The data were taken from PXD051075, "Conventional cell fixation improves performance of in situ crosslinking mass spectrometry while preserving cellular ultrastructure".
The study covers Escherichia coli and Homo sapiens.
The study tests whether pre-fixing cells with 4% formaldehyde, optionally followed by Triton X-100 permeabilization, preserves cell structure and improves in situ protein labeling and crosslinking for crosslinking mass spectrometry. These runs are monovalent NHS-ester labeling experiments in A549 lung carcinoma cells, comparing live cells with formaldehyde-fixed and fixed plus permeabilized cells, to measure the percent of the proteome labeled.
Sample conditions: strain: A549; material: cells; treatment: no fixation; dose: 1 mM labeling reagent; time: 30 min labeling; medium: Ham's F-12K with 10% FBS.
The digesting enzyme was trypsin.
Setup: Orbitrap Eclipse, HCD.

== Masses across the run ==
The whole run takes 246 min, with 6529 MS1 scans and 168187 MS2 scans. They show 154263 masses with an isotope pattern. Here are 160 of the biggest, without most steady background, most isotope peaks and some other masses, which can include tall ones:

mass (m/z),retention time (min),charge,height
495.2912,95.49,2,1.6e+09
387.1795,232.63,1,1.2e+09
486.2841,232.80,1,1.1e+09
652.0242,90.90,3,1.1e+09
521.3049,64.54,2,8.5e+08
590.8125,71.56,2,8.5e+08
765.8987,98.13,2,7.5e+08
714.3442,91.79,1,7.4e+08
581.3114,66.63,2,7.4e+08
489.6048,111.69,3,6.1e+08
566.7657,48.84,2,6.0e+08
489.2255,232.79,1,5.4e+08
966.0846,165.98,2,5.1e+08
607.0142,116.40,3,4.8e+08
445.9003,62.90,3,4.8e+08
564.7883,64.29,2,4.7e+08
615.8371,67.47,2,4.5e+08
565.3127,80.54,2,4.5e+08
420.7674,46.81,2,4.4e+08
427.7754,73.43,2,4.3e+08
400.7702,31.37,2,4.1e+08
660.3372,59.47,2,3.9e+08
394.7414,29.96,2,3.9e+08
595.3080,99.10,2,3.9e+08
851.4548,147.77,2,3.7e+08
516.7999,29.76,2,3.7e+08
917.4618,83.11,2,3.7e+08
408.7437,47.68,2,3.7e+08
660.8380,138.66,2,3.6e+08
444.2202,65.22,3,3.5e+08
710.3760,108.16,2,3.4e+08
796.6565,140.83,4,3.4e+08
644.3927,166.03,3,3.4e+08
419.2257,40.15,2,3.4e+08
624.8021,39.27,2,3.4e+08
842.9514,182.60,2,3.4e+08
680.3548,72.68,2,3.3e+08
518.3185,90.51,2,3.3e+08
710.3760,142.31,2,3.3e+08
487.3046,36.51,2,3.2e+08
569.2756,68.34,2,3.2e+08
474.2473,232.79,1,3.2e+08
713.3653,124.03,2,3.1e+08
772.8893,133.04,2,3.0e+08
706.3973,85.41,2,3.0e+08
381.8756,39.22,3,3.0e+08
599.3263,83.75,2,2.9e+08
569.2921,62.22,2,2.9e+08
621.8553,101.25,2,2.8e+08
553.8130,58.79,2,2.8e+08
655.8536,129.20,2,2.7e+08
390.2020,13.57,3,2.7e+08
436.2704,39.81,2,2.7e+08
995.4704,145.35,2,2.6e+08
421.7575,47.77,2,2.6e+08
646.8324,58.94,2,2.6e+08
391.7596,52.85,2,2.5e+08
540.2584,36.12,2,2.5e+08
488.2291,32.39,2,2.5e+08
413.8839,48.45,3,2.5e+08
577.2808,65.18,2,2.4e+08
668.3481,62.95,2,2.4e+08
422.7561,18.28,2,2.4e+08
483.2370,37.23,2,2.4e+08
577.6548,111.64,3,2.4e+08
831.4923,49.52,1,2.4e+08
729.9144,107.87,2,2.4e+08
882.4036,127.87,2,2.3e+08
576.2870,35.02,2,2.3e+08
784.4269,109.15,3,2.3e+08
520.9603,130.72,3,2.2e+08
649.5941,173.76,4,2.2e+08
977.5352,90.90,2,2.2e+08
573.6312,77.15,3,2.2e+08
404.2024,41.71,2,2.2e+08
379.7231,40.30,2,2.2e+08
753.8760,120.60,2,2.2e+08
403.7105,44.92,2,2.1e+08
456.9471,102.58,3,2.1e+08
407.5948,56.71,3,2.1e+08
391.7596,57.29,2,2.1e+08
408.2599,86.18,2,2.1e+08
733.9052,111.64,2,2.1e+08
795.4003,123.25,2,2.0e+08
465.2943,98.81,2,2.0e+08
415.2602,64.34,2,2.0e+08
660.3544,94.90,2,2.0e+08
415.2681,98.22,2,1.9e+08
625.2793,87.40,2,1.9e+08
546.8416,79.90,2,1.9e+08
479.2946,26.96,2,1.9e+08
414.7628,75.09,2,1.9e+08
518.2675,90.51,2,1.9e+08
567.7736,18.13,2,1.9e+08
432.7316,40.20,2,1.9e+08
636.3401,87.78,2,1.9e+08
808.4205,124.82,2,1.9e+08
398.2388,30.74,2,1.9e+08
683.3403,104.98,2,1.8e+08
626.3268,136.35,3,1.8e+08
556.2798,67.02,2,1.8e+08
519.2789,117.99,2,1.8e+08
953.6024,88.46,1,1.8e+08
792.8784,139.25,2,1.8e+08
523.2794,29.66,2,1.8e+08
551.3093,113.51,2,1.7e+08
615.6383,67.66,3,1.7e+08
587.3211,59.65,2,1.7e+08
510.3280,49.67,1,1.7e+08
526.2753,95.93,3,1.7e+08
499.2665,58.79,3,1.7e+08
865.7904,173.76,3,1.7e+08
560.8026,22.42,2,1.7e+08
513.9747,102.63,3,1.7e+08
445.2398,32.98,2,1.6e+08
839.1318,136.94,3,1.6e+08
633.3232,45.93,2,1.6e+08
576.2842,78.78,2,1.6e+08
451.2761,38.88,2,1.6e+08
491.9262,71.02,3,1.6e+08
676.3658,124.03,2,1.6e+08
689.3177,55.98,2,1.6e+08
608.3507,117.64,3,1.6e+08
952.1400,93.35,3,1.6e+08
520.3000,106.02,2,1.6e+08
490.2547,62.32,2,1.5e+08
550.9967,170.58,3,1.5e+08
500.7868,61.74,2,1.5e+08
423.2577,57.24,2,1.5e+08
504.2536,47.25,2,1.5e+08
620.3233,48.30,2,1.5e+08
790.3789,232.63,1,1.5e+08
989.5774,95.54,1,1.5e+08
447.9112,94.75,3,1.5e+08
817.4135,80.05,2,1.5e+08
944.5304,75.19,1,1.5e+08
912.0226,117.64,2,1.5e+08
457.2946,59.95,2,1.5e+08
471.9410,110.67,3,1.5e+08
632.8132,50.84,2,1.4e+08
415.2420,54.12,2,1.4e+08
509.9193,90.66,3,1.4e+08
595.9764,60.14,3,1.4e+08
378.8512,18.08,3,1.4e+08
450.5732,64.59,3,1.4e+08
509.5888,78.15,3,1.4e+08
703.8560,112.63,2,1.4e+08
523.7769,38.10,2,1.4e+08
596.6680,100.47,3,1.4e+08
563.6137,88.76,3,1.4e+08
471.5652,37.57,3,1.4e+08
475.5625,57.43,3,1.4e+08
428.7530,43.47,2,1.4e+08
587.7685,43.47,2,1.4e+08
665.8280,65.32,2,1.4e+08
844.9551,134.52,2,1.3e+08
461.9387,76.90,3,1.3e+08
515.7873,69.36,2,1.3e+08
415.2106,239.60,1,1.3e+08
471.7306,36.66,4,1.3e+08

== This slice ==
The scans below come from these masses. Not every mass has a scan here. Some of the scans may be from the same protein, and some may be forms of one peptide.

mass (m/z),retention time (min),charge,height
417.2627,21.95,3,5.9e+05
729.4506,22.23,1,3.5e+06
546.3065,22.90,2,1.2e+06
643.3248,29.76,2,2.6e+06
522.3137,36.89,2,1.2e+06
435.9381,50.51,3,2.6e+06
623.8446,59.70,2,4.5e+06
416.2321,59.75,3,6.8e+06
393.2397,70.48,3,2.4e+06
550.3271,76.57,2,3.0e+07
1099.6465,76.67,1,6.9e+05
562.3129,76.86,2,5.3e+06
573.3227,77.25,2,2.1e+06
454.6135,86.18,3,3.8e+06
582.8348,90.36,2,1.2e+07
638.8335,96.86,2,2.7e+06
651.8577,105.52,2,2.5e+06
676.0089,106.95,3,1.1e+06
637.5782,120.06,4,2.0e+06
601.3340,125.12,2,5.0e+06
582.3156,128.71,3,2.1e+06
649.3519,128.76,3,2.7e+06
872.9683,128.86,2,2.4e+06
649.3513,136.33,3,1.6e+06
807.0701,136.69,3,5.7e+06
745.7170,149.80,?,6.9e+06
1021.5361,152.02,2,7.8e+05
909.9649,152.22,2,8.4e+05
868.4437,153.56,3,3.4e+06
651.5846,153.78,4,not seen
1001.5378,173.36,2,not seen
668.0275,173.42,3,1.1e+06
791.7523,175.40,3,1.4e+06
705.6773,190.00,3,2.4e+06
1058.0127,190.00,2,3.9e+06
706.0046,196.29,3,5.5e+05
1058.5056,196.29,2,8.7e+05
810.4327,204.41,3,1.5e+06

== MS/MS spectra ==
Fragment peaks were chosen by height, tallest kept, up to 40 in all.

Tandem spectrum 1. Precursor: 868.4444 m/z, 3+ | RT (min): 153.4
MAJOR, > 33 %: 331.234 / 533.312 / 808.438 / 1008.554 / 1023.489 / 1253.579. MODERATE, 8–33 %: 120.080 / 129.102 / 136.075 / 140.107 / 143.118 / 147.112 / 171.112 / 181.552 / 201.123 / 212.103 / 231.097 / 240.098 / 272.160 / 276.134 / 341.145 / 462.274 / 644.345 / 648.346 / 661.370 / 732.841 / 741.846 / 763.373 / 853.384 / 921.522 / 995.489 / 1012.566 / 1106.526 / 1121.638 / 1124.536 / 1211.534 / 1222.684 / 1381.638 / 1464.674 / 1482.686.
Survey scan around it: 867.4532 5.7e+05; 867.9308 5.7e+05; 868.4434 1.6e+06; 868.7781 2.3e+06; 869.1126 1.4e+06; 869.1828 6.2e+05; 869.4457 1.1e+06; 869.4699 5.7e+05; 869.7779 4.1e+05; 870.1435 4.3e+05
Assignments:
- imm(F), 120.08
- y1-H2O, 129.10
- imm(Y), 136.08
- a2, 143.12
- y1, 147.11
- b2, 171.11
- int VT, 201.12
- int TE, 231.10
- b3, 272.16
- int FQ, 276.13
- y2, 331.23
- y3, 462.27
- y4, 533.31
- y5-NH3, 644.35
- b6, 648.35
- y5, 661.37
- b13-H2O 2+, 732.84
- b13 2+, 741.85
- b7, 763.37
- y6, 808.44
- y7, 921.52
- a9, 995.49
- y8, 1008.55
- b9, 1023.49
- b10-H2O, 1106.53
- y9, 1121.64
- b10, 1124.54
- y10, 1222.68
- b11, 1253.58
- b12, 1381.64
- b13-H2O, 1464.67
- b13, 1482.69
Sequence: AVTGYRDPYTEQTISLFQAMK(prop)K
How sure: 90%
From: Plectin (PLEC, Q15149)

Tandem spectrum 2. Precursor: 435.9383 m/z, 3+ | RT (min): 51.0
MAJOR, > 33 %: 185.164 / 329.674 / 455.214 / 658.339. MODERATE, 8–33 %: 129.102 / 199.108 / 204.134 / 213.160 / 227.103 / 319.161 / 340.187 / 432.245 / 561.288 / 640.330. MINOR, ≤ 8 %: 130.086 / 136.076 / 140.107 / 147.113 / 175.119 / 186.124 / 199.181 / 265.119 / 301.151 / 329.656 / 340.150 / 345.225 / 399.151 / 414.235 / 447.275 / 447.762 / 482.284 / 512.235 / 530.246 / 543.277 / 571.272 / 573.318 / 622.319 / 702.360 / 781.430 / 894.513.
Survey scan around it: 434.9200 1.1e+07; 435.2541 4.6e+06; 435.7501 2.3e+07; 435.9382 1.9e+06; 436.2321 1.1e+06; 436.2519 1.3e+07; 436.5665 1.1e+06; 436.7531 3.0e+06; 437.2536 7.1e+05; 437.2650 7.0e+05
Assignments:
- y1, 175.12
- b2, 186.12
- y3, 345.23
- y7 2+, 447.76
- y4, 482.28
- y6, 781.43
- y7, 894.51
Sequence: KGLILK(prop)DHGIR
How sure: 40%
Other possibilities: something unlisted, probability 60%
From: Plectin (PLEC, Q15149), if the peptide is right

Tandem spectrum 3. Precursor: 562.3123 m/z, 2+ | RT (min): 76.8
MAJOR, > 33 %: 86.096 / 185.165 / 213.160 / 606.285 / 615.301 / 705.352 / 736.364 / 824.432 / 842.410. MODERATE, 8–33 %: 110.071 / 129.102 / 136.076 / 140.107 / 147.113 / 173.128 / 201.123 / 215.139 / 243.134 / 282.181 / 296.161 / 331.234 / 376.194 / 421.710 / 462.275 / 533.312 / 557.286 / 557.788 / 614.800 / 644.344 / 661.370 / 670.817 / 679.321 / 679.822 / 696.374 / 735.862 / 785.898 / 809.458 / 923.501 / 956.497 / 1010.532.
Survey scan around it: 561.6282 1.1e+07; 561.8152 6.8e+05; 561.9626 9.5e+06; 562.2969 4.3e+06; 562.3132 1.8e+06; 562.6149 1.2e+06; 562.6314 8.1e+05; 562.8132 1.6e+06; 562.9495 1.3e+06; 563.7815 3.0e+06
Assignments:
- imm(L/I), 86.10
- y1-H2O, 129.10
- imm(Y), 136.08
- y1, 147.11
- a2, 173.13
- b2, 201.12
- b3-H2O, 282.18
- y2, 331.23
- y3, 462.28
- y4, 533.31
- b6-H2O, 644.34
- y5, 661.37
- y6, 824.43
- y7, 923.50
- y8, 1010.53
Sequence: LSVYQAMK(prop)K
How sure: 90%
From: Plectin (PLEC, Q15149)

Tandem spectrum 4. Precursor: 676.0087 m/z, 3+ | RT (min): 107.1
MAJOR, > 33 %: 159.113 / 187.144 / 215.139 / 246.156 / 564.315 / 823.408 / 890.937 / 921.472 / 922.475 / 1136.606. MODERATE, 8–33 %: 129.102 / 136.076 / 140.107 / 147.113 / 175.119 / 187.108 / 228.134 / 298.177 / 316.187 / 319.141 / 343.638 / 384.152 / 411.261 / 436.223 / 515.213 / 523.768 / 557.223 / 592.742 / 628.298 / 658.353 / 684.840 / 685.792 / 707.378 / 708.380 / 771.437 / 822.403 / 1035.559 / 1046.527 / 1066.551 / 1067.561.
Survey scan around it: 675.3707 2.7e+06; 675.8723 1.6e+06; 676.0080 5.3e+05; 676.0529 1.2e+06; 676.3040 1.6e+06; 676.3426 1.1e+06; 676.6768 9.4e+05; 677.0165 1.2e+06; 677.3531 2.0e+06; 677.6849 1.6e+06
Assignments:
- y1, 175.12
- y2, 246.16
- b5 2+, 343.64
- b9 2+, 515.21
- b11 2+, 628.30
- y6, 658.35
- b12 2+, 684.84
- y7, 771.44
- b16 2+, 890.94
Sequence: C(pyrocam)RRDDGTGQLLLPLSDAR
How sure: 35%
Other possibilities: something unlisted, probability 65%
From: Plectin (PLEC, Q15149), if the peptide is right

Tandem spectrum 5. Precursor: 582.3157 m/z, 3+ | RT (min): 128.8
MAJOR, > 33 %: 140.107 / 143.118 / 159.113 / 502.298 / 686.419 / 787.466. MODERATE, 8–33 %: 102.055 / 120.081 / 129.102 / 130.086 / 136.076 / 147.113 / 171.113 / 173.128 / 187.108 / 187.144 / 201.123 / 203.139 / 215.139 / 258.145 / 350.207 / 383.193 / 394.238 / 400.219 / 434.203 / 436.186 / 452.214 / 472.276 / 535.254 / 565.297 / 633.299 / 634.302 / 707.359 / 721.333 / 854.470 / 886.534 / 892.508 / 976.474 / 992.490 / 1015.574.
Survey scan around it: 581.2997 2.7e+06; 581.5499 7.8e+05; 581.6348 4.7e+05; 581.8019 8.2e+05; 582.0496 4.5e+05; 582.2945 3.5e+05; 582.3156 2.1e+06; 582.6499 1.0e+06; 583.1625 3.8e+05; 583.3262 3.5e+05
Assignments:
- a1, 102.06
- y1-H2O, 129.10
- y1-NH3, 130.09
- y1, 147.11
- y2-NH3, 258.15
- b4-H2O, 383.19
- y6 2+, 394.24
- int TK(prop)N, 400.22
- y4, 502.30
- y5, 686.42
- y6, 787.47
- y7, 886.53
- y8, 1015.57
Sequence: EGLTSIEEVTK(prop)NLQK
How sure: 40%
Other possibilities: something unlisted, probability 60%
From: Plectin (PLEC, Q15149), if the peptide is right

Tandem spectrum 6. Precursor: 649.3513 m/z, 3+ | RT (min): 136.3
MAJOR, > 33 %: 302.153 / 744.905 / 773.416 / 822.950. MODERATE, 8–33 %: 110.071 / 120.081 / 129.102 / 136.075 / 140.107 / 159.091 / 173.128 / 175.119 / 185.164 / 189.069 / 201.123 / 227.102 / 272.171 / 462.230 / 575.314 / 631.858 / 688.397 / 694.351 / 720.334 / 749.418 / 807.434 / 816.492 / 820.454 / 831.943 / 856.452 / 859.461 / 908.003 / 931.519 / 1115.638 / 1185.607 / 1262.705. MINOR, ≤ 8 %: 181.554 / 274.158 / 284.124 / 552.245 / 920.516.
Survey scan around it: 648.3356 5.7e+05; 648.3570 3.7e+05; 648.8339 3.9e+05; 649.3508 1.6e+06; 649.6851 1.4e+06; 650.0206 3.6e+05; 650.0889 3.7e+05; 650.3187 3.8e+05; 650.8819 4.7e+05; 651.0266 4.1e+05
Assignments:
- imm(F), 120.08
- int LS-CO, 173.13
- y1, 175.12
- b2, 189.07
- int LS, 201.12
- int PE, 227.10
- a3, 274.16
- int GPE, 284.12
- b3, 302.15
- y4, 462.23
- y5, 575.31
- y10 2+, 631.86
- y6, 688.40
- y12 2+, 744.91
- y13 2+, 773.42
- y7, 816.49
- y14 2+, 822.95
- y16 2+, 908.00
- y8, 931.52
- y9, 1115.64
- y10, 1262.71
Sequence: MGIVGPEFK(prop)DKLLSAER
How sure: 90%
From: Plectin (PLEC, Q15149)

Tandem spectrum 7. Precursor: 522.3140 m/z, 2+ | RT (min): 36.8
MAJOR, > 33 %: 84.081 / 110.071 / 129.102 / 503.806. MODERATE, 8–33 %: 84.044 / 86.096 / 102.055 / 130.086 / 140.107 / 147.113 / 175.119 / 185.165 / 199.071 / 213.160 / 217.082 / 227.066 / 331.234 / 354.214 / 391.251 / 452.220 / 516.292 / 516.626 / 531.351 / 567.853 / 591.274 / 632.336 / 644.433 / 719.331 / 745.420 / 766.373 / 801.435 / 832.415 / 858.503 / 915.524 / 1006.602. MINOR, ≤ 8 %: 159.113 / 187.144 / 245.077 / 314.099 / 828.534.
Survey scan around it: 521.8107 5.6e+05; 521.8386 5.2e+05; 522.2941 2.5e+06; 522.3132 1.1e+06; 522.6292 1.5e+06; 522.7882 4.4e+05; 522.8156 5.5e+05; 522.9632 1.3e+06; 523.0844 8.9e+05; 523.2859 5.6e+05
Assignments:
- imm(E-H2O), 84.04
- imm(K-NH3), 84.08
- imm(L/I), 86.10
- imm(E), 102.06
- y1, 175.12
- y6, 632.34
- y7, 745.42
- y8, 858.50
- y9, 915.52
Sequence: KGLLSAEVAR
How sure: 90%
From: Plectin (PLEC, Q15149)

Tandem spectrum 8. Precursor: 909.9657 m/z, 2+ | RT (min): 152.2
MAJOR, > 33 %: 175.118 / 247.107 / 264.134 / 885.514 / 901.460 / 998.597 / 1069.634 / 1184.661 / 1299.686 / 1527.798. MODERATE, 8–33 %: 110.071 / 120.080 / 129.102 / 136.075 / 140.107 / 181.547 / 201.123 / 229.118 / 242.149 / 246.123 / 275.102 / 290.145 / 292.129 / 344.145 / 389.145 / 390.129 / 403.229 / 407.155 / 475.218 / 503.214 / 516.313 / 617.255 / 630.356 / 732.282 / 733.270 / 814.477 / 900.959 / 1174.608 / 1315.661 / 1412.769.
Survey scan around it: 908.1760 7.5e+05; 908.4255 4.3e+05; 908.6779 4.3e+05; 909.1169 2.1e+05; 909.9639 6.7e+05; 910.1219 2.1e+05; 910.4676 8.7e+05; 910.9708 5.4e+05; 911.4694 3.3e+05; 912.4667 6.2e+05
Assignments:
- imm(Y), 136.08
- y1, 175.12
- int DI-CO, 201.12
- int DI, 229.12
- a2, 264.13
- b2-NH3, 275.10
- y2, 290.15
- b2, 292.13
- int DID, 344.15
- b3-H2O, 389.15
- b3-NH3, 390.13
- y3, 403.23
- b3, 407.16
- b4-NH3, 503.21
- y4, 516.31
- b5-H2O, 617.26
- y5, 630.36
- b6-H2O, 732.28
- b6-NH3, 733.27
- y6, 814.48
- y7, 885.51
- precursor-H2O 2+, 900.96
- precursor-H2O 2+ isotope, 901.46
- y8, 998.60
- y9, 1069.63
- y10, 1184.66
- y11, 1299.69
- y12, 1412.77
- y13, 1527.80
Sequence: QYDIDDAIAK(prop)NLIDR
How sure: 90%
From: Plectin (PLEC, Q15149)

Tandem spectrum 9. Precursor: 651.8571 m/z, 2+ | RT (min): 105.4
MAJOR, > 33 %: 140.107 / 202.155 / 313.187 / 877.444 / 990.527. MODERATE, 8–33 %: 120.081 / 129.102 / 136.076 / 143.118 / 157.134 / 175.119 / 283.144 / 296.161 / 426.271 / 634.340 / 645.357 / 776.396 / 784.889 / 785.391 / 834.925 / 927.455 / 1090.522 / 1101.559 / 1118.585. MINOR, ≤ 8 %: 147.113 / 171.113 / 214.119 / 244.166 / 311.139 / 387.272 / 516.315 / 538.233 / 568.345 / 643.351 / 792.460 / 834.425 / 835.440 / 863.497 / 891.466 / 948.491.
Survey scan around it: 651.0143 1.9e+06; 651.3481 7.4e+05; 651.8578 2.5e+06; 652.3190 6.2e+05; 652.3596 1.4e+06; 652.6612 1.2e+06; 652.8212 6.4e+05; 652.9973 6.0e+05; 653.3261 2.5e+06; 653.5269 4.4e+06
Assignments:
- a1, 157.13
- y1, 175.12
- b2-NH3, 296.16
- b2, 313.19
- y3, 387.27
- b3, 426.27
- y4, 516.32
- precursor-NH3 2+, 643.35
- y5, 645.36
- y6, 776.40
- y7, 877.44
- y8, 990.53
- y9-NH3, 1101.56
- y9, 1118.59
Sequence: K(prop)QITMEELVR
How sure: 90%
From: Plectin (PLEC, Q15149)

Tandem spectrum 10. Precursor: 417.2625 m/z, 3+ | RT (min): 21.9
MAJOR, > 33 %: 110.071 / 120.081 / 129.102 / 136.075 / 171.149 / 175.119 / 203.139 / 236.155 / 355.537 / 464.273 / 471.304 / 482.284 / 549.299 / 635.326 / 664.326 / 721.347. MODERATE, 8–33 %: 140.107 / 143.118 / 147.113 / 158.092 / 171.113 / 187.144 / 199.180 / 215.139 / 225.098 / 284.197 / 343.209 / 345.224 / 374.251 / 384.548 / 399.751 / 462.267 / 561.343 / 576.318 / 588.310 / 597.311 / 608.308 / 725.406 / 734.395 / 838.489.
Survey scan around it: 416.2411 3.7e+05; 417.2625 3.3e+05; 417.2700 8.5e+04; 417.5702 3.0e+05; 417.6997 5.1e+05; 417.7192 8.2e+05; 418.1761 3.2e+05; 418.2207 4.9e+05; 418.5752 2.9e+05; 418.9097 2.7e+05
Assignments:
- imm(H), 110.07
- y1-NH3, 158.09
- y1, 175.12
- int GLI, 284.20
- y3, 345.22
- y4-H2O, 464.27
- y4, 482.28
- y10 2+, 561.34
- y5, 597.31
- y6, 725.41
- y7, 838.49
Sequence: KGLILKDHGIR
How sure: 99%
From: Plectin (PLEC, Q15149)
Likely co-fragmented peptide: LGDSSLSR (2+), giving b2 171.11, y4 462.27, y5 549.30, y6 664.33, y7 721.35

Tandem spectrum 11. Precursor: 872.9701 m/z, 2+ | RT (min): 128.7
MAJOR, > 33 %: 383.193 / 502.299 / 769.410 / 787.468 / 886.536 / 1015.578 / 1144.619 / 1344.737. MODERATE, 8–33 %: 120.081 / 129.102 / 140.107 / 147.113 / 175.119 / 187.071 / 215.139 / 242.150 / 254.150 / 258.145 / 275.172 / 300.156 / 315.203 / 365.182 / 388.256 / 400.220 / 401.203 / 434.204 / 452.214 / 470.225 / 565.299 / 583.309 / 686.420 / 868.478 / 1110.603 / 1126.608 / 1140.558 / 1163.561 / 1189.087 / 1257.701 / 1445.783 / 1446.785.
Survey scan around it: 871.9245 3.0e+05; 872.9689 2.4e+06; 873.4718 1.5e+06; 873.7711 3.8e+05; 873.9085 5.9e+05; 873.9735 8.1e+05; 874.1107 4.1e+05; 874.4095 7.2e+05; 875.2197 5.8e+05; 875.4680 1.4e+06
Assignments:
- y1-H2O, 129.10
- y1, 147.11
- b2, 187.07
- int LT, 215.14
- int LQ, 242.15
- y2-NH3, 258.15
- y2, 275.17
- b3, 300.16
- b4-H2O, 383.19
- y3, 388.26
- int TK(prop)N, 400.22
- b4, 401.20
- b5-H2O, 470.23
- y4, 502.30
- b6-H2O, 583.31
- y5, 686.42
- y6, 787.47
- y7, 886.54
- y8, 1015.58
- y9-H2O, 1126.61
- y9, 1144.62
- y10, 1257.70
- y11, 1344.74
- y12, 1445.78
- y12 isotope, 1446.79
Sequence: EGLTSIEEVTK(prop)NLQK
How sure: 90%
From: Plectin (PLEC, Q15149)

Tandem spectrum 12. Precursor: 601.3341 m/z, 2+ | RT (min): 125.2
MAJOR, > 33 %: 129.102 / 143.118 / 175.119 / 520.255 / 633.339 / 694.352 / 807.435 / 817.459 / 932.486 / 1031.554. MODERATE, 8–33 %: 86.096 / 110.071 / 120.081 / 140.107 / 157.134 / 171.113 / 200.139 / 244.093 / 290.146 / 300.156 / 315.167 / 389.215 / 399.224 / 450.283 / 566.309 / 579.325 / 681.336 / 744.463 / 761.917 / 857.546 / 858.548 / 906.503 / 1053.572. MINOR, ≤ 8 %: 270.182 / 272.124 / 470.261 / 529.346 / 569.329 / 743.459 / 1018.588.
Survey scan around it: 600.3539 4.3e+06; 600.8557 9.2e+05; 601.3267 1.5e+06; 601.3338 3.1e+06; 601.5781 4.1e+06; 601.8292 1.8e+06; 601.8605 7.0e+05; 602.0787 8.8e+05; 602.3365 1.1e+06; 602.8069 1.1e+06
Assignments:
- imm(L/I), 86.10
- a2, 143.12
- b2, 171.11
- y1, 175.12
- b3, 270.18
- y2, 290.15
- int DK(prop), 300.16
- y3, 389.22
- int VDK(prop), 399.22
- y4, 520.26
- b5, 569.33
- y5, 633.34
- y6, 817.46
- y7, 932.49
- y8, 1031.55
Sequence: GLVDK(prop)IMVDR
How sure: 90%
From: Plectin (PLEC, Q15149)

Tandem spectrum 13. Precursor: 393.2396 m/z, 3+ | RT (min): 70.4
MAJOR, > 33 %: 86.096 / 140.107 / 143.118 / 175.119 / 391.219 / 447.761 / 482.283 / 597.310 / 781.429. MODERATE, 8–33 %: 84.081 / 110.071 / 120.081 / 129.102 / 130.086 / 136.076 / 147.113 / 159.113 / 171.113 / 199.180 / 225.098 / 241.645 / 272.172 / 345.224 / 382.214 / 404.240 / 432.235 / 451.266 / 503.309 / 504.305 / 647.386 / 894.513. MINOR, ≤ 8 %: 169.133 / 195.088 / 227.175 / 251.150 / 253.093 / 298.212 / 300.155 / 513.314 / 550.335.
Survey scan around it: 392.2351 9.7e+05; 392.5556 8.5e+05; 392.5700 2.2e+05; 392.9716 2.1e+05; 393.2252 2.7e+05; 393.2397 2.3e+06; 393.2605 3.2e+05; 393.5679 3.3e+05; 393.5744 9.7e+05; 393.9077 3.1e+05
Against scan 10, the neutral mass is about 72.07 Da lighter. The peaks in common include scan 10's y1, y3, y4 and y5.
Assignments:
- imm(L/I), 86.10
- imm(H), 110.07
- a2, 143.12
- b2, 171.11
- y1, 175.12
- int HG, 195.09
- int LI-CO, 199.18
- int DH-CO, 225.10
- int LI, 227.18
- y4 2+, 241.65
- int DH, 253.09
- int LK(prop), 298.21
- int K(prop)D, 300.16
- y3, 345.22
- y6-H2O 2+, 382.21
- y6 2+, 391.22
- y7 2+, 447.76
- y4, 482.28
- y8 2+, 504.31
- y5, 597.31
- y6, 781.43
- y7, 894.51
Sequence: GLILK(prop)DHGIR
How sure: 90%
From: Plectin (PLEC, Q15149)

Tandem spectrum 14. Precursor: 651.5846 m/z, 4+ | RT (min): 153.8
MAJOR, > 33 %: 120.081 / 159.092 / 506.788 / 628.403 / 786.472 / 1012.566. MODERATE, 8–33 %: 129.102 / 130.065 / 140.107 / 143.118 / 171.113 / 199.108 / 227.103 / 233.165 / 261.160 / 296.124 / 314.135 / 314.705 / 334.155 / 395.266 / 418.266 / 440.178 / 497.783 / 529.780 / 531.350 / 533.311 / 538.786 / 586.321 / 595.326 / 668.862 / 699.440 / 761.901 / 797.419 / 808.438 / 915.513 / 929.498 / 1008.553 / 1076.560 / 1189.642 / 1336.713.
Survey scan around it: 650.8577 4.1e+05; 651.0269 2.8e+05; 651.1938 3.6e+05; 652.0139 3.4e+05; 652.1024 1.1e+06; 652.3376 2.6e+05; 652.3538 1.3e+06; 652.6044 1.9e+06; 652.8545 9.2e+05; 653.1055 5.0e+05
Assignments:
- imm(F), 120.08
- y1-H2O, 129.10
- a2, 143.12
- b2, 171.11
- y4, 533.31
- y6, 808.44
- y8, 1008.55
Sequence: AVTGYRDPYTEQTISLFQAMK(prop)K
How sure: 35%
Other possibilities: something unlisted, probability 65%
From: Plectin (PLEC, Q15149), if the peptide is right

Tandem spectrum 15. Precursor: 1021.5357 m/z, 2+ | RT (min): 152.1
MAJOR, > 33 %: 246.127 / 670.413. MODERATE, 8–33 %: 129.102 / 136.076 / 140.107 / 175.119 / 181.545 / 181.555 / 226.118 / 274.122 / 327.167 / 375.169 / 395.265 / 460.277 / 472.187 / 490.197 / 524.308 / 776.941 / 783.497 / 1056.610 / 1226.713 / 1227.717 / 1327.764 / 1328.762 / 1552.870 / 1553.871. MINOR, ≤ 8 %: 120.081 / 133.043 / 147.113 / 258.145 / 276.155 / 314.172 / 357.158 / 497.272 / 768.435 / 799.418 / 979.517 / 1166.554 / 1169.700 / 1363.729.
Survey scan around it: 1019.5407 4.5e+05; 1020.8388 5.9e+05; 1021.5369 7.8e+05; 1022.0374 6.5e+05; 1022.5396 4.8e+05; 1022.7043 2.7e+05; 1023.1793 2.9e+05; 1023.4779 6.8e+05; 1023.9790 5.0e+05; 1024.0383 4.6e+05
Assignments:
- y1-H2O, 129.10
- a1, 133.04
- y1, 147.11
- int PQ, 226.12
- a2, 246.13
- y2-H2O, 258.15
- b2, 274.12
- y2, 276.16
- int K(prop)E, 314.17
- int PQT, 327.17
- b3-H2O, 357.16
- b3, 375.17
- int PLK(prop), 395.27
- y3, 460.28
- b4-H2O, 472.19
- b4, 490.20
- int PQTGL, 497.27
- int PLK(prop)E, 524.31
- y5, 670.41
- y13-NH3 2+, 768.44
- y13 2+, 776.94
- y6, 783.50
- y8, 1056.61
- y9, 1169.70
- y10, 1226.71
- y10 isotope, 1227.72
- y11, 1327.76
- y11 isotope, 1328.76
- y13, 1552.87
- y13 isotope, 1553.87
Sequence: C(cam)ITDPQTGLC(cam)LLPLK(prop)EK
How sure: 90%
From: Plectin (PLEC, Q15149)

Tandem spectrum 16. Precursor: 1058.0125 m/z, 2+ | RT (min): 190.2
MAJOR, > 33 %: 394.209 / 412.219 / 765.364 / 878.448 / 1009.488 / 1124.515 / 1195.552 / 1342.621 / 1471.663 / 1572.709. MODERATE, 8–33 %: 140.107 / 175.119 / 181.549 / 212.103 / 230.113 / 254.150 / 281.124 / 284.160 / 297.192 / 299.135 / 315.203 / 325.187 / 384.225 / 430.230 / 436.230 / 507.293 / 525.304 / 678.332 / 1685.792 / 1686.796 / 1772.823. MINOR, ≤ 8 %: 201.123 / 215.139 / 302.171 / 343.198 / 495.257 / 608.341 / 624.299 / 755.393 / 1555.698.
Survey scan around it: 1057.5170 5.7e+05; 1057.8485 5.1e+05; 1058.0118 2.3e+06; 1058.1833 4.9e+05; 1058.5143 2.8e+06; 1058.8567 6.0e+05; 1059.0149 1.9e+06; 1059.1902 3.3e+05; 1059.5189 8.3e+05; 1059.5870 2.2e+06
Assignments:
- y1, 175.12
- int LS, 201.12
- b3-H2O, 212.10
- int TL, 215.14
- b3, 230.11
- int TLS-H2O, 284.16
- int TLS, 302.17
- a4, 315.20
- b4-H2O, 325.19
- b4, 343.20
- b5-H2O, 412.22
- b5, 430.23
- y4, 436.23
- b6-H2O, 525.30
- y7, 678.33
- b8-H2O, 755.39
- y8, 765.36
- y9, 878.45
- y10, 1009.49
- y11, 1124.52
- y12, 1195.55
- y13, 1342.62
- y14, 1471.66
- y15, 1572.71
- y16, 1685.79
- y16 isotope, 1686.80
- y17, 1772.82
Sequence: AGTLSITEFADMLSGNAGGFR
How sure: 99%
From: Plectin (PLEC, Q15149)

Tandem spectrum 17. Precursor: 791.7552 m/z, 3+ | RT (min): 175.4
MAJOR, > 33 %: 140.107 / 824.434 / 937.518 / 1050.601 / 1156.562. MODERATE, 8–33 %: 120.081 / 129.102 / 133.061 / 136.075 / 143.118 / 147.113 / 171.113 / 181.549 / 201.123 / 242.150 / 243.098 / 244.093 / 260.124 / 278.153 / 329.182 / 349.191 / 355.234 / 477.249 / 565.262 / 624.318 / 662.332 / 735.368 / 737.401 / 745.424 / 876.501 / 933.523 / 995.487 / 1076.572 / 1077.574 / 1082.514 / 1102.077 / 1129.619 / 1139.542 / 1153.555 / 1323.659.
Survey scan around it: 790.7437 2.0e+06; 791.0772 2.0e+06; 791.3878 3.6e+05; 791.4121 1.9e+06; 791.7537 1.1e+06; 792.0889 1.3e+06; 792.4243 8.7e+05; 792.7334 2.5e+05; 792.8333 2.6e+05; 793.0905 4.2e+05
Assignments:
- imm(F), 120.08
- y1-H2O, 129.10
- imm(Y), 136.08
- a2, 143.12
- y1, 147.11
- b2, 171.11
- int VT, 201.12
- int GK(prop), 242.15
- y2, 278.15
- b4, 329.18
- y3, 349.19
- int GK(prop)L, 355.23
- y4, 477.25
- y5, 624.32
- b12 2+, 662.33
- b7, 735.37
- y6, 737.40
- y7, 824.43
- y8, 937.52
- b9, 995.49
- y9, 1050.60
- b10, 1082.51
- y19 2+, 1102.08
- b11, 1139.54
- b12, 1323.66
Sequence: AVTGYKDPYSGK(prop)LISLFQAMK
How sure: 90%
From: Plectin (PLEC, Q15149)

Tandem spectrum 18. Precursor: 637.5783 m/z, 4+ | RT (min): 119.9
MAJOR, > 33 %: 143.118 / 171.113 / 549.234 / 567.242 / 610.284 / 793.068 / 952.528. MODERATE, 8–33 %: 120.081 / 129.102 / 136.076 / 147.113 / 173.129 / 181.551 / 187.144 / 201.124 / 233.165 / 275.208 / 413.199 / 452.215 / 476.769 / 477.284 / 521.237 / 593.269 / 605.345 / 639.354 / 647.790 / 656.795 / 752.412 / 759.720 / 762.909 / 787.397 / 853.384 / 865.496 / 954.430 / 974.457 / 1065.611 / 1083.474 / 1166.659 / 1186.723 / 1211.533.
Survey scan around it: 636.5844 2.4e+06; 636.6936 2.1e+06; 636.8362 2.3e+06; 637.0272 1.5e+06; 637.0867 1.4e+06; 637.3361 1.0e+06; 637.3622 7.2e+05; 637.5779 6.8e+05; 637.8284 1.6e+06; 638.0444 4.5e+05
Relative to scan 1, the neutral mass is about 56.03 Da lighter. The peaks in common include scan 1's b2 and y1. Shifted by that mass: that scan's y2 to 275.21, y4 to 477.28, y5 to 605.35, y6 to 752.41, y7 to 865.50.
Assignments:
- imm(F), 120.08
- y1-H2O, 129.10
- imm(Y), 136.08
- a2, 143.12
- y1, 147.11
- b2, 171.11
- int VT-CO, 173.13
- int VT, 201.12
- y2, 275.21
- y8 2+, 476.77
- y4, 477.28
- y5, 605.35
- y11-NH3 2+, 639.35
- y6, 752.41
- y13 2+, 762.91
- y20 3+, 793.07
- y7, 865.50
- y8, 952.53
- y9, 1065.61
- y10, 1166.66
Sequence: AVTGYRDPYTEQTISLFQAMKK
How sure: 99%
From: Plectin (PLEC, Q15149)

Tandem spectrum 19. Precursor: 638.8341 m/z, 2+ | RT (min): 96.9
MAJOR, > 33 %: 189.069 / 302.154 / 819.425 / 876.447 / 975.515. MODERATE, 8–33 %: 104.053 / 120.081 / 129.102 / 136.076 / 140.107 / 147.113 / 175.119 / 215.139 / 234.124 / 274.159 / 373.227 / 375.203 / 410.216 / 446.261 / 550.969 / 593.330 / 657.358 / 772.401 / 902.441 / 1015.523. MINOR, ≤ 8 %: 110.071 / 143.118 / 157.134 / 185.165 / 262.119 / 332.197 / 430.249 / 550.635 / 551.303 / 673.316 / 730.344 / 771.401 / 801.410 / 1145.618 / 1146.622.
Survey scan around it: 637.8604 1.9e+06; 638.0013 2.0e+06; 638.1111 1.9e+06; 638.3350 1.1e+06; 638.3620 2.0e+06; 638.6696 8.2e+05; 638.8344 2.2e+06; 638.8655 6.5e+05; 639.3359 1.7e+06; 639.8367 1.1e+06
Relative to scan 6, the neutral mass is about 669.38 Da lighter. Recurring here: that scan's b2 and b3. Shifted by that mass, divided by the ion's charge: that scan's y7 to 147.11 (y1 here), y9 to 446.26 (y3 here), y10 to 593.33 (y4 here), y12 2+ to 410.22 (y6 2+ here).
Assignments:
- imm(M), 104.05
- imm(F), 120.08
- y1-H2O, 129.10
- y1, 147.11
- b2, 189.07
- a3, 274.16
- b3, 302.15
- int FK(prop), 332.20
- y6 2+, 410.22
- y3, 446.26
- y4, 593.33
- int PEFK(prop)D, 673.32
- y6-H2O, 801.41
- y6, 819.43
- y7, 876.45
- y8, 975.52
- b9, 1015.52
- y10, 1145.62
- y10 isotope, 1146.62
Sequence: MGIVGPEFK(prop)DK
How sure: 90%
From: Plectin (PLEC, Q15149)

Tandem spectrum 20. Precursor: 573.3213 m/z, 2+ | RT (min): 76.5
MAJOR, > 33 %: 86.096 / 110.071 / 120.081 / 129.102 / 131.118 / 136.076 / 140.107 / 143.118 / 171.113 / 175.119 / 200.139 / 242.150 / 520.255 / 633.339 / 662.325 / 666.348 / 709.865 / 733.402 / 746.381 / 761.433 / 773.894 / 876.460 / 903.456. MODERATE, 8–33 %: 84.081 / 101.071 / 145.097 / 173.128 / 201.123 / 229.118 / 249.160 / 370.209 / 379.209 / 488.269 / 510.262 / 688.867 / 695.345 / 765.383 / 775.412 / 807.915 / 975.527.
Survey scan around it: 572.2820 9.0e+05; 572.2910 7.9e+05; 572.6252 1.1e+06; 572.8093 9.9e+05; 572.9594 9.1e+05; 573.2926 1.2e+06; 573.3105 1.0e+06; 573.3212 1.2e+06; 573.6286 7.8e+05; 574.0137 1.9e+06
Relative to scan 12, this peptide measures about 56.03 Da lighter. Shared peaks include that scan's b2, y1, y4 and y5. Moved by the same mass: that scan's y6 to 761.43, y7 to 876.46, y8 to 975.53.
Assignments:
- imm(K-NH3), 84.08
- imm(L/I), 86.10
- a2, 143.12
- b2, 171.11
- y1, 175.12
- b7-H2O 2+, 370.21
- y8 2+, 488.27
- y4, 520.26
- y5, 633.34
- y6, 761.43
- y7, 876.46
- y8, 975.53
Sequence: GLVDKIMVDR
How sure: 99%
From: Plectin (PLEC, Q15149)

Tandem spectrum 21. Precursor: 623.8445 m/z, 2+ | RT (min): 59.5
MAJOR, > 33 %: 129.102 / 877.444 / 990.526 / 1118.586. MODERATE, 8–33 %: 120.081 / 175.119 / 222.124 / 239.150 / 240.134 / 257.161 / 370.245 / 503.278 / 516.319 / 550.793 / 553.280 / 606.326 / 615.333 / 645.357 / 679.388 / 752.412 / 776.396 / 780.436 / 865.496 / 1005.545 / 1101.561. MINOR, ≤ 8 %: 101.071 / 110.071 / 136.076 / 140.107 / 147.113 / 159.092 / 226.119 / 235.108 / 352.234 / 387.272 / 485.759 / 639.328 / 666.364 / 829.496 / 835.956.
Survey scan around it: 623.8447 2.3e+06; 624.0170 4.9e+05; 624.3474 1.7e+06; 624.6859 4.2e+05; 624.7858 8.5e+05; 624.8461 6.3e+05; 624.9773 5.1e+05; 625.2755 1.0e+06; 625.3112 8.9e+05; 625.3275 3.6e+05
Relative to scan 9, this peptide measures about 56.03 Da lighter. Shared peaks include that scan's y1, y3, y4, y5, y6, y7, y8 and y9. Moved by the same mass: that scan's b2 to 257.16, b3 to 370.25.
Assignments:
- imm(Q), 101.07
- y1, 175.12
- b2-H2O, 239.15
- b2-NH3, 240.13
- b2, 257.16
- b3-H2O, 352.23
- b3, 370.25
- y3, 387.27
- y4, 516.32
- y9-H2O 2+, 550.79
- precursor-NH3 2+, 615.33
- y5, 645.36
- y6, 776.40
- y7, 877.44
- y8, 990.53
- y9-NH3, 1101.56
- y9, 1118.59
Sequence: KQITMEELVR
How sure: 99%
From: Plectin (PLEC, Q15149)

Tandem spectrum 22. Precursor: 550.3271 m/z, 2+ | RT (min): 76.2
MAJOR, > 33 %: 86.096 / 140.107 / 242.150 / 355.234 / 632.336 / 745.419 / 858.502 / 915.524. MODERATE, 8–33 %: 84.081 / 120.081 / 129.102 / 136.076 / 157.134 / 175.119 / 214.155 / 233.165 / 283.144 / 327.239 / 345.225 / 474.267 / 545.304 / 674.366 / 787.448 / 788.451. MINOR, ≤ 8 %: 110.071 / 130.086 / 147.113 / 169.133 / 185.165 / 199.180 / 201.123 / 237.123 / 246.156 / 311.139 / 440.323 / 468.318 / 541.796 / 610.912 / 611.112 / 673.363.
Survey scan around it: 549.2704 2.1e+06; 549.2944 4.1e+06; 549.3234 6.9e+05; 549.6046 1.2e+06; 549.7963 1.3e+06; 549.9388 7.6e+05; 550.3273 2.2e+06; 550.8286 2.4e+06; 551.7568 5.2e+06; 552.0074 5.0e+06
Relative to scan 7, the neutral mass is about 56.03 Da heavier. Recurring here: that scan's y1, y6, y7, y8 and y9.
Assignments:
- imm(L/I), 86.10
- a1, 157.13
- y1, 175.12
- int LS, 201.12
- a2, 214.16
- b2, 242.15
- y2, 246.16
- a3, 327.24
- y3, 345.23
- b3, 355.23
- a4, 440.32
- b4, 468.32
- y4, 474.27
- y5, 545.30
- y6, 632.34
- y7, 745.42
- y8, 858.50
- y9, 915.52
Sequence: K(prop)GLLSAEVAR
How sure: 85%
Other possibilities: something unlisted, probability 15%
From: Plectin (PLEC, Q15149)

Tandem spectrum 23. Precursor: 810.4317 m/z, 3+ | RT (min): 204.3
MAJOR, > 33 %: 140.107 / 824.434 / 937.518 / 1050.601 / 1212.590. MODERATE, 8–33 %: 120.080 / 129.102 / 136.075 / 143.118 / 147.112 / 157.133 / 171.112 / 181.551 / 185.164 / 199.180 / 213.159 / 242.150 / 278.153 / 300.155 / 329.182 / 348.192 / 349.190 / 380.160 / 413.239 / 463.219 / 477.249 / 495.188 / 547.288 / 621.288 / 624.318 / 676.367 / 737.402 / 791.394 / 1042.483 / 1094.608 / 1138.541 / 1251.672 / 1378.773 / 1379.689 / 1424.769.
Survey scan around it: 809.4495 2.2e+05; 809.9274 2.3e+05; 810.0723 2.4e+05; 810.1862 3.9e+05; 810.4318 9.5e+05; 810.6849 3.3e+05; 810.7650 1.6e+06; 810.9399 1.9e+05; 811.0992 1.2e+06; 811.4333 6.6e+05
Against scan 17, the neutral mass is about 56.03 Da heavier. The peaks in common include scan 17's y2, y3, y4, y5, y6, y7, y8 and y9. Shifted by that mass: scan 17's b7 to 791.39, b10 to 1138.54, b12 to 1379.69.
Assignments:
- imm(F), 120.08
- y1-H2O, 129.10
- imm(Y), 136.08
- a2, 143.12
- y1, 147.11
- b2, 171.11
- int GK(prop), 242.15
- y2, 278.15
- int K(prop)D, 300.16
- b4, 329.18
- int YK(prop), 348.19
- y3, 349.19
- int YK(prop)D, 463.22
- y4, 477.25
- y5, 624.32
- b6, 676.37
- y6, 737.40
- b7, 791.39
- y7, 824.43
- y8, 937.52
- y9, 1050.60
- b10, 1138.54
- y12, 1378.77
- b12, 1379.69
Sequence: AVTGYK(prop)DPYSGK(prop)LISLFQAMK
How sure: 90%
From: Plectin (PLEC, Q15149)

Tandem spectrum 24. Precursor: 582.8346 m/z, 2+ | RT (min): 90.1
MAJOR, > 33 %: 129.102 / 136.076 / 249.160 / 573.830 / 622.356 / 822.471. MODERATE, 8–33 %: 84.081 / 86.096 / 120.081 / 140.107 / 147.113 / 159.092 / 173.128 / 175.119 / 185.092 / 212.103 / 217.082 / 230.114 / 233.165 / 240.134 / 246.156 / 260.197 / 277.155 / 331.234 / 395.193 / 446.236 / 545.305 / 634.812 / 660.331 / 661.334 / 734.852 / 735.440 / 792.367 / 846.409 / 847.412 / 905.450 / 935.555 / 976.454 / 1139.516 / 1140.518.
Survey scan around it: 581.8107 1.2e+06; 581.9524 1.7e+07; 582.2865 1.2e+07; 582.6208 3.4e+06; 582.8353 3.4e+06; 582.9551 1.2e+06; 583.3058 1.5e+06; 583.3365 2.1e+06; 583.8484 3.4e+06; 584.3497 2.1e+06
Assignments:
- imm(K-NH3), 84.08
- imm(L/I), 86.10
- y1-H2O, 129.10
- imm(Y), 136.08
- y1, 147.11
- b2-H2O, 212.10
- b2, 230.11
- y2, 260.20
- y3, 331.23
- precursor-H2O 2+, 573.83
- y5, 622.36
- y6, 735.44
- y7, 822.47
- y8, 935.56
Sequence: QTLSIYQALK
How sure: 99%
From: Plectin (PLEC, Q15149)
Likely co-fragmented peptide: YLAEKYEWDVAEAR (3+), giving y1 175.12, y2 246.16, b2 277.16, y4 446.24, y5 545.31, y6 660.33, y7 846.41

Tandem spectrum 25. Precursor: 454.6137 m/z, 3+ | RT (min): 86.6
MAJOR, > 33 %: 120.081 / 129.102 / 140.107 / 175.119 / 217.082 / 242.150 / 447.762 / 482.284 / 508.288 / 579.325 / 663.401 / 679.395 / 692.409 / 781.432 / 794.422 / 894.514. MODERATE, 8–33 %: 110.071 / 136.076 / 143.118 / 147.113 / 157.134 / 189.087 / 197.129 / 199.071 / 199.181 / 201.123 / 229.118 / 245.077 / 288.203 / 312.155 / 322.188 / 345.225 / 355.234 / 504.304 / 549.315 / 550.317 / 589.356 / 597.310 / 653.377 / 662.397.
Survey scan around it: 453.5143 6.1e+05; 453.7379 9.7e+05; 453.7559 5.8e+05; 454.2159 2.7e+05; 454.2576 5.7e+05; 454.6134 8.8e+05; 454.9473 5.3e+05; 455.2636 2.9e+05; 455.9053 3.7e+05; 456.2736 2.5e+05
Compared with scan 10, the neutral mass is about 112.05 Da heavier. Recurring here: that scan's y1, y3, y4 and y5.
Assignments:
- imm(H), 110.07
- a1, 157.13
- y1, 175.12
- b2, 242.15
- y2, 288.20
- y3, 345.23
- b3, 355.23
- y7 2+, 447.76
- y4, 482.28
- y8 2+, 504.30
- y10 2+, 589.36
- y5, 597.31
- y6, 781.43
- y7, 894.51
Sequence: K(prop)GLILK(prop)DHGIR
How sure: 80%
Other possibilities: (prop)-KGLILK(prop)DHGIR, probability 10%
From: Plectin (PLEC, Q15149)

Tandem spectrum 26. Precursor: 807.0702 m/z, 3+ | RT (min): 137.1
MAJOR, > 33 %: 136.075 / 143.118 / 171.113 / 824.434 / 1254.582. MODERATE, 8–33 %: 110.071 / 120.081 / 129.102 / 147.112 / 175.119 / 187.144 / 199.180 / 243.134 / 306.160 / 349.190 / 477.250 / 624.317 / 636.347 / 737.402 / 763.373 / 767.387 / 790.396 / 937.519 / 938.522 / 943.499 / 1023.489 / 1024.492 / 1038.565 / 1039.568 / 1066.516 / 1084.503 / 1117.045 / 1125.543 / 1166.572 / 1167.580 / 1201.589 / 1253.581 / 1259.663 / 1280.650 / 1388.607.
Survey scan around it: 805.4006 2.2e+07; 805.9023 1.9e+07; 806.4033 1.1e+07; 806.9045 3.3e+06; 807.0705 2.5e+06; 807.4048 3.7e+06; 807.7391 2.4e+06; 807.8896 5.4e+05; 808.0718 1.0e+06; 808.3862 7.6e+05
Compared with scan 18, the neutral mass is about 128.10 Da lighter. The peaks in common include scan 18's b2 and y1. Shifted by that mass: that scan's y4 to 349.19 (y3 here), y5 to 477.25 (y4 here), y6 to 624.32 (y5 here), y7 to 737.40 (y6 here), y8 to 824.43 (y7 here).
Assignments:
- imm(F), 120.08
- y1-H2O, 129.10
- imm(Y), 136.08
- a2, 143.12
- y1, 147.11
- b2, 171.11
- y3, 349.19
- y4, 477.25
- y5, 624.32
- y6, 737.40
- b7, 763.37
- y7, 824.43
- y8, 937.52
- b9, 1023.49
- y9, 1038.57
- b11, 1253.58
Sequence: AVTGYRDPYTEQTISLFQAMK
How sure: 99%
From: Plectin (PLEC, Q15149)

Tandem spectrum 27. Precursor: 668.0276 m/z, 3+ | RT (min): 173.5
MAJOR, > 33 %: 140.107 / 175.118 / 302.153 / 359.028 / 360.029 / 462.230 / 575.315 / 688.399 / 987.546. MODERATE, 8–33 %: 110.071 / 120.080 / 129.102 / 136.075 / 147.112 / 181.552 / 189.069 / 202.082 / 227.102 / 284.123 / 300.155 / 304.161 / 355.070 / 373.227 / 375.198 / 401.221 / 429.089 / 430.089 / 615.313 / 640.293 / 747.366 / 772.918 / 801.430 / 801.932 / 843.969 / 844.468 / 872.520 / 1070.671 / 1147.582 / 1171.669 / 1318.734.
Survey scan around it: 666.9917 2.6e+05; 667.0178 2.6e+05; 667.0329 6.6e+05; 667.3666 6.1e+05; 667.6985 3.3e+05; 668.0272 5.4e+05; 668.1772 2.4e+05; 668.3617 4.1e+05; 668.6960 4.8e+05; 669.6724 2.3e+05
Against scan 6, this peptide measures about 56.03 Da heavier. Recurring here: scan 6's b2, b3, y1, y4, y5 and y6. Moved by the same mass, divided by the ion's charge: that scan's y7 to 872.52, y8 to 987.55, y9 to 1171.67, y10 to 1318.73, y12 2+ to 772.92.
Assignments:
- imm(F), 120.08
- y1, 175.12
- b2, 189.07
- int PE, 227.10
- int GPE, 284.12
- int K(prop)D, 300.16
- b3, 302.15
- y2, 304.16
- a4, 373.23
- y3, 375.20
- b4, 401.22
- y4, 462.23
- y5, 575.32
- y6, 688.40
- y12 2+, 772.92
- y13 2+, 801.43
- y13 2+ isotope, 801.93
- y7, 872.52
- y8, 987.55
- y9, 1171.67
- y10, 1318.73
Sequence: MGIVGPEFK(prop)DK(prop)LLSAER
How sure: 90%
From: Plectin (PLEC, Q15149)

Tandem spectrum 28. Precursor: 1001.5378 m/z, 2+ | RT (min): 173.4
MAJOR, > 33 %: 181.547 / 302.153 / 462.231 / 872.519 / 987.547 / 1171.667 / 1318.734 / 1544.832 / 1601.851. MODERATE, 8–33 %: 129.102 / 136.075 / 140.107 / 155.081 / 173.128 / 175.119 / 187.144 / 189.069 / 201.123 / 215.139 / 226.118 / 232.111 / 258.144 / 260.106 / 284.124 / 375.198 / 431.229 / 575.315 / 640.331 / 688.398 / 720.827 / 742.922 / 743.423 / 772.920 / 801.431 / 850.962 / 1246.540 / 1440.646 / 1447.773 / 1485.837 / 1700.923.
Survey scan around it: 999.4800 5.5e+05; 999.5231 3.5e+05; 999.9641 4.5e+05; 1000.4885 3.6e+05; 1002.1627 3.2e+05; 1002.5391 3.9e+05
The same neutral mass as scan 27, at another charge and at about the same time. Recurring here: scan 27's y5, y6, y7, y8, y9, y10, y12 2+ and y13 2+.
Assignments:
- int GP, 155.08
- int LS-CO, 173.13
- y1, 175.12
- b2, 189.07
- int LS, 201.12
- int GPE, 284.12
- b3, 302.15
- y3, 375.20
- y4, 462.23
- y5, 575.32
- y6, 688.40
- y12 2+, 772.92
- y13 2+, 801.43
- y14 2+, 850.96
- y7, 872.52
- y8, 987.55
- y9, 1171.67
- y10, 1318.73
- y11, 1447.77
- y12, 1544.83
- y13, 1601.85
- y14, 1700.92
Sequence: MGIVGPEFK(prop)DK(prop)LLSAER
How sure: 90%
From: Plectin (PLEC, Q15149)

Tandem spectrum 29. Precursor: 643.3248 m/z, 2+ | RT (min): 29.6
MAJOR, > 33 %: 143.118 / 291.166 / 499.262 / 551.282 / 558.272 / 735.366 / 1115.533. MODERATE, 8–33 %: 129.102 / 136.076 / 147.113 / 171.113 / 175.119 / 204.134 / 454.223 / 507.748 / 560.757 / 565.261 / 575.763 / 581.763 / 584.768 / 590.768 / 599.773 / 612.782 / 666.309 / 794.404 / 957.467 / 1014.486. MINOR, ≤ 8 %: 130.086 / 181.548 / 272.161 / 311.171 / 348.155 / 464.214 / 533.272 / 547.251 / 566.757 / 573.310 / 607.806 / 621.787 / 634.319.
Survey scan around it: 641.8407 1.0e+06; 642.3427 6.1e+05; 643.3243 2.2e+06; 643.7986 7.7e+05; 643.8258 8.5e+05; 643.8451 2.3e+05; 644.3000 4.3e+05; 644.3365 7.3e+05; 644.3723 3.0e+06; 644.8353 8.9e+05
Against scan 17, the neutral mass is about 1087.61 Da lighter. The peaks in common include scan 17's b2, b7 and y1. Moved by the same mass, divided by the ion's charge: that scan's y19 2+ to 558.27 (y10 2+ here).
Assignments:
- y1-H2O, 129.10
- y1-NH3, 130.09
- imm(Y), 136.08
- a2, 143.12
- y1, 147.11
- b2, 171.11
- y2, 204.13
- b3, 272.16
- y3, 291.17
- b4-H2O, 311.17
- int PYS, 348.16
- int GYKD, 464.21
- y9 2+, 507.75
- y5-H2O, 533.27
- y5, 551.28
- y10 2+, 558.27
- y11 2+, 607.81
- precursor-H2O 2+, 634.32
- y6, 666.31
- b7, 735.37
- y7, 794.40
- y8, 957.47
- y9, 1014.49
- y10, 1115.53
Sequence: AVTGYKDPYSGK
How sure: 99%
From: Plectin (PLEC, Q15149)

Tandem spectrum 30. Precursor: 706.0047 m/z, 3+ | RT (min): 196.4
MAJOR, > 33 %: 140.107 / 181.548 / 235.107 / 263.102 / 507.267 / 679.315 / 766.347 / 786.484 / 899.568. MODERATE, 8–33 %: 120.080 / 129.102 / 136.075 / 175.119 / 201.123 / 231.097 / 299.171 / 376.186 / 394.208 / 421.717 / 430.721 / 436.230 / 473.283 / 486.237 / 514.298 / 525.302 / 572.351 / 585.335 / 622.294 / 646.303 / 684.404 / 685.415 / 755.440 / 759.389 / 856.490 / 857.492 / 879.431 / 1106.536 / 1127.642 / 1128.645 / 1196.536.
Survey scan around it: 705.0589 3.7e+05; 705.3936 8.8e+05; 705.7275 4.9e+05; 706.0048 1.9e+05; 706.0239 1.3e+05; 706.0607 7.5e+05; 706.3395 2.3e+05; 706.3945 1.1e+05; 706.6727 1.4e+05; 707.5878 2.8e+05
Against scan 16, the neutral mass is about 0.98 Da heavier. Shared peaks include scan 16's y1 and y4. Moved by the same mass: scan 16's y7 to 679.32, y8 to 766.35, y9 to 879.43, y12 to 1196.54.
Assignments:
- imm(F), 120.08
- y1, 175.12
- y4, 436.23
- y5, 507.27
- b6-H2O, 525.30
- y6, 622.29
- y7, 679.32
- y8, 766.35
- y9, 879.43
- b11, 1106.54
- y12, 1196.54
Sequence: AGTLSITEFADMLSGN(deam)AGGFR
How sure: 90%
From: Plectin (PLEC, Q15149)

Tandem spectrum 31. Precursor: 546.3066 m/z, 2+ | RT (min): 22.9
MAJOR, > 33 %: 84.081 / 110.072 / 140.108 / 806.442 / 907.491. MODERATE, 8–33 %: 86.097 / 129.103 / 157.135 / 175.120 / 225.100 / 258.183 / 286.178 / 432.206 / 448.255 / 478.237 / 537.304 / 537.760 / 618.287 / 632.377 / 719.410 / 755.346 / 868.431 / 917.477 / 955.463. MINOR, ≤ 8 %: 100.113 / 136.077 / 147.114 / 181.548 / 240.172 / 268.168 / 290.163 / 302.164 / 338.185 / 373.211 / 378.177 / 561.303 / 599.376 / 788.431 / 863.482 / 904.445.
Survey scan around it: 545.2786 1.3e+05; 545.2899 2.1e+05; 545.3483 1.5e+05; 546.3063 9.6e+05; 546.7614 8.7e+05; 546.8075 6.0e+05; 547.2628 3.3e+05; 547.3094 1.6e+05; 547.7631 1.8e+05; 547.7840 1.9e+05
Assignments:
- a1, 157.14
- y1, 175.12
- a2, 258.18
- b2-H2O, 268.17
- b2, 286.18
- b3, 373.21
- y4, 448.26
- precursor-H2O 2+, 537.30
- y5, 632.38
- y6, 719.41
- y7-H2O, 788.43
- y7, 806.44
- y8, 907.49
Sequence: K(prop)TSSK(prop)SSVR
How sure: 85%
Other possibilities: something unlisted, probability 15%
From: Plectin (PLEC, Q15149)

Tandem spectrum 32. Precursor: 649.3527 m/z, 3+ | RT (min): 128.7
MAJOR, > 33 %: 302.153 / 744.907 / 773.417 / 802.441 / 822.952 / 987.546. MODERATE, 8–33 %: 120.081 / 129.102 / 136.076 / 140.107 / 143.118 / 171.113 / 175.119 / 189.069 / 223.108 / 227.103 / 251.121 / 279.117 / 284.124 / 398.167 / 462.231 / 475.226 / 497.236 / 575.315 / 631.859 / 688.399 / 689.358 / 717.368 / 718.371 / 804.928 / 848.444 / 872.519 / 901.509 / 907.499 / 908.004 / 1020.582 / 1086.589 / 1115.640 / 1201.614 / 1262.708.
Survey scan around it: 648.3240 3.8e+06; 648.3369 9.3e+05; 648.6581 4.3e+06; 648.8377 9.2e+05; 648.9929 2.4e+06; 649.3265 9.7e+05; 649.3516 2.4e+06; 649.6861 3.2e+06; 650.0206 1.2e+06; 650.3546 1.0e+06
The same precursor as scan 6, but 8 min earlier. A modification may sit on another residue here, which would move the fragments between the two sites. The peaks in common include scan 6's y6, y9, y10, y10 2+, y12 2+, y13 2+, y14 2+ and y16 2+.
Assignments:
- imm(F), 120.08
- int GI-CO, 143.12
- int GI, 171.11
- y1, 175.12
- b2, 189.07
- y4-NH3 2+, 223.11
- int PE, 227.10
- int GPE, 284.12
- b3, 302.15
- y4, 462.23
- y5, 575.32
- y10 2+, 631.86
- y6, 688.40
- y12 2+, 744.91
- y13 2+, 773.42
- y14 2+, 822.95
- y7, 872.52
- y16 2+, 908.00
- y8, 987.55
- y9, 1115.64
- y10, 1262.71
Sequence: MGIVGPEFKDK(prop)LLSAER
How sure: 90%
From: Plectin (PLEC, Q15149)

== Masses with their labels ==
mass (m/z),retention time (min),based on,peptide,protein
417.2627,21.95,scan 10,KGLILKDHGIR,PLEC
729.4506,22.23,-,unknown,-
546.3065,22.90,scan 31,K(prop)TSSK(prop)SSVR,PLEC
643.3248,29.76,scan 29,AVTGYKDPYSGK,PLEC
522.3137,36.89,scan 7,KGLLSAEVAR,PLEC
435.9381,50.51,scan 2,KGLILK(prop)DHGIR (only a guess),"PLEC, if the peptide is right"
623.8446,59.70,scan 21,KQITMEELVR,PLEC
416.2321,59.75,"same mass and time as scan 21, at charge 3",KQITMEELVR,PLEC
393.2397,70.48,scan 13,GLILK(prop)DHGIR,PLEC
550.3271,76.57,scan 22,K(prop)GLLSAEVAR,PLEC
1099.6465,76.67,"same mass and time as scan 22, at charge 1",K(prop)GLLSAEVAR,PLEC
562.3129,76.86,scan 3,LSVYQAMK(prop)K,PLEC
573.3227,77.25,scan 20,GLVDKIMVDR,PLEC
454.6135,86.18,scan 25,K(prop)GLILK(prop)DHGIR (site uncertain),PLEC
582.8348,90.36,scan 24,QTLSIYQALK,PLEC
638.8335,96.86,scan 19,MGIVGPEFK(prop)DK,PLEC
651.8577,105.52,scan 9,K(prop)QITMEELVR,PLEC
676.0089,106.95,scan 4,C(pyrocam)RRDDGTGQLLLPLSDAR (only a guess),"PLEC, if the peptide is right"
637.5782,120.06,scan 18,AVTGYRDPYTEQTISLFQAMKK,PLEC
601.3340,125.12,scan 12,GLVDK(prop)IMVDR,PLEC
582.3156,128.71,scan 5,EGLTSIEEVTK(prop)NLQK (only a guess),"PLEC, if the peptide is right"
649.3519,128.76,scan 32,MGIVGPEFKDK(prop)LLSAER,PLEC
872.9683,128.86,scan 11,EGLTSIEEVTK(prop)NLQK,PLEC
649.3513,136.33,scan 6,MGIVGPEFK(prop)DKLLSAER,PLEC
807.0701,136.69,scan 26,AVTGYRDPYTEQTISLFQAMK,PLEC
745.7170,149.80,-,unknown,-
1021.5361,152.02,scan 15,C(cam)ITDPQTGLC(cam)LLPLK(prop)EK,PLEC
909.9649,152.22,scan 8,QYDIDDAIAK(prop)NLIDR,PLEC
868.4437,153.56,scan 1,AVTGYRDPYTEQTISLFQAMK(prop)K,PLEC
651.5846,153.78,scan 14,AVTGYRDPYTEQTISLFQAMK(prop)K (only a guess),"PLEC, if the peptide is right"
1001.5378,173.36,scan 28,MGIVGPEFK(prop)DK(prop)LLSAER,PLEC
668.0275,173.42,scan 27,MGIVGPEFK(prop)DK(prop)LLSAER,PLEC
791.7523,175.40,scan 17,AVTGYKDPYSGK(prop)LISLFQAMK,PLEC
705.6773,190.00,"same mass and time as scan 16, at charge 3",AGTLSITEFADMLSGNAGGFR,PLEC
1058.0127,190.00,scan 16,AGTLSITEFADMLSGNAGGFR,PLEC
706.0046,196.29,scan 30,AGTLSITEFADMLSGN(deam)AGGFR,PLEC
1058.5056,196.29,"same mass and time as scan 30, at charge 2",AGTLSITEFADMLSGN(deam)AGGFR,PLEC
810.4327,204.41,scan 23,AVTGYK(prop)DPYSGK(prop)LISLFQAMK,PLEC

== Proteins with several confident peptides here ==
- Scans 1, 3, 6, 7, 8, 9, 10, 11, 12, 13, 15, 16, 17, 18, 19, 20, 21, 22, 23, 24, 25, 26, 27, 28, 29, 30, 31 and 32: 18 peptides of Plectin (PLEC, Q15149). These scans cover residues 3839-3858, 3904-3925, 4027-4036, 4050-4064, 4084-4092, 4130-4178, 4245-4261, 4266-4274, 4339-4353, 4361-4381 and 4476-4485 of its 4684 residues. Scans 2, 4, 5 and 14 may belong here too.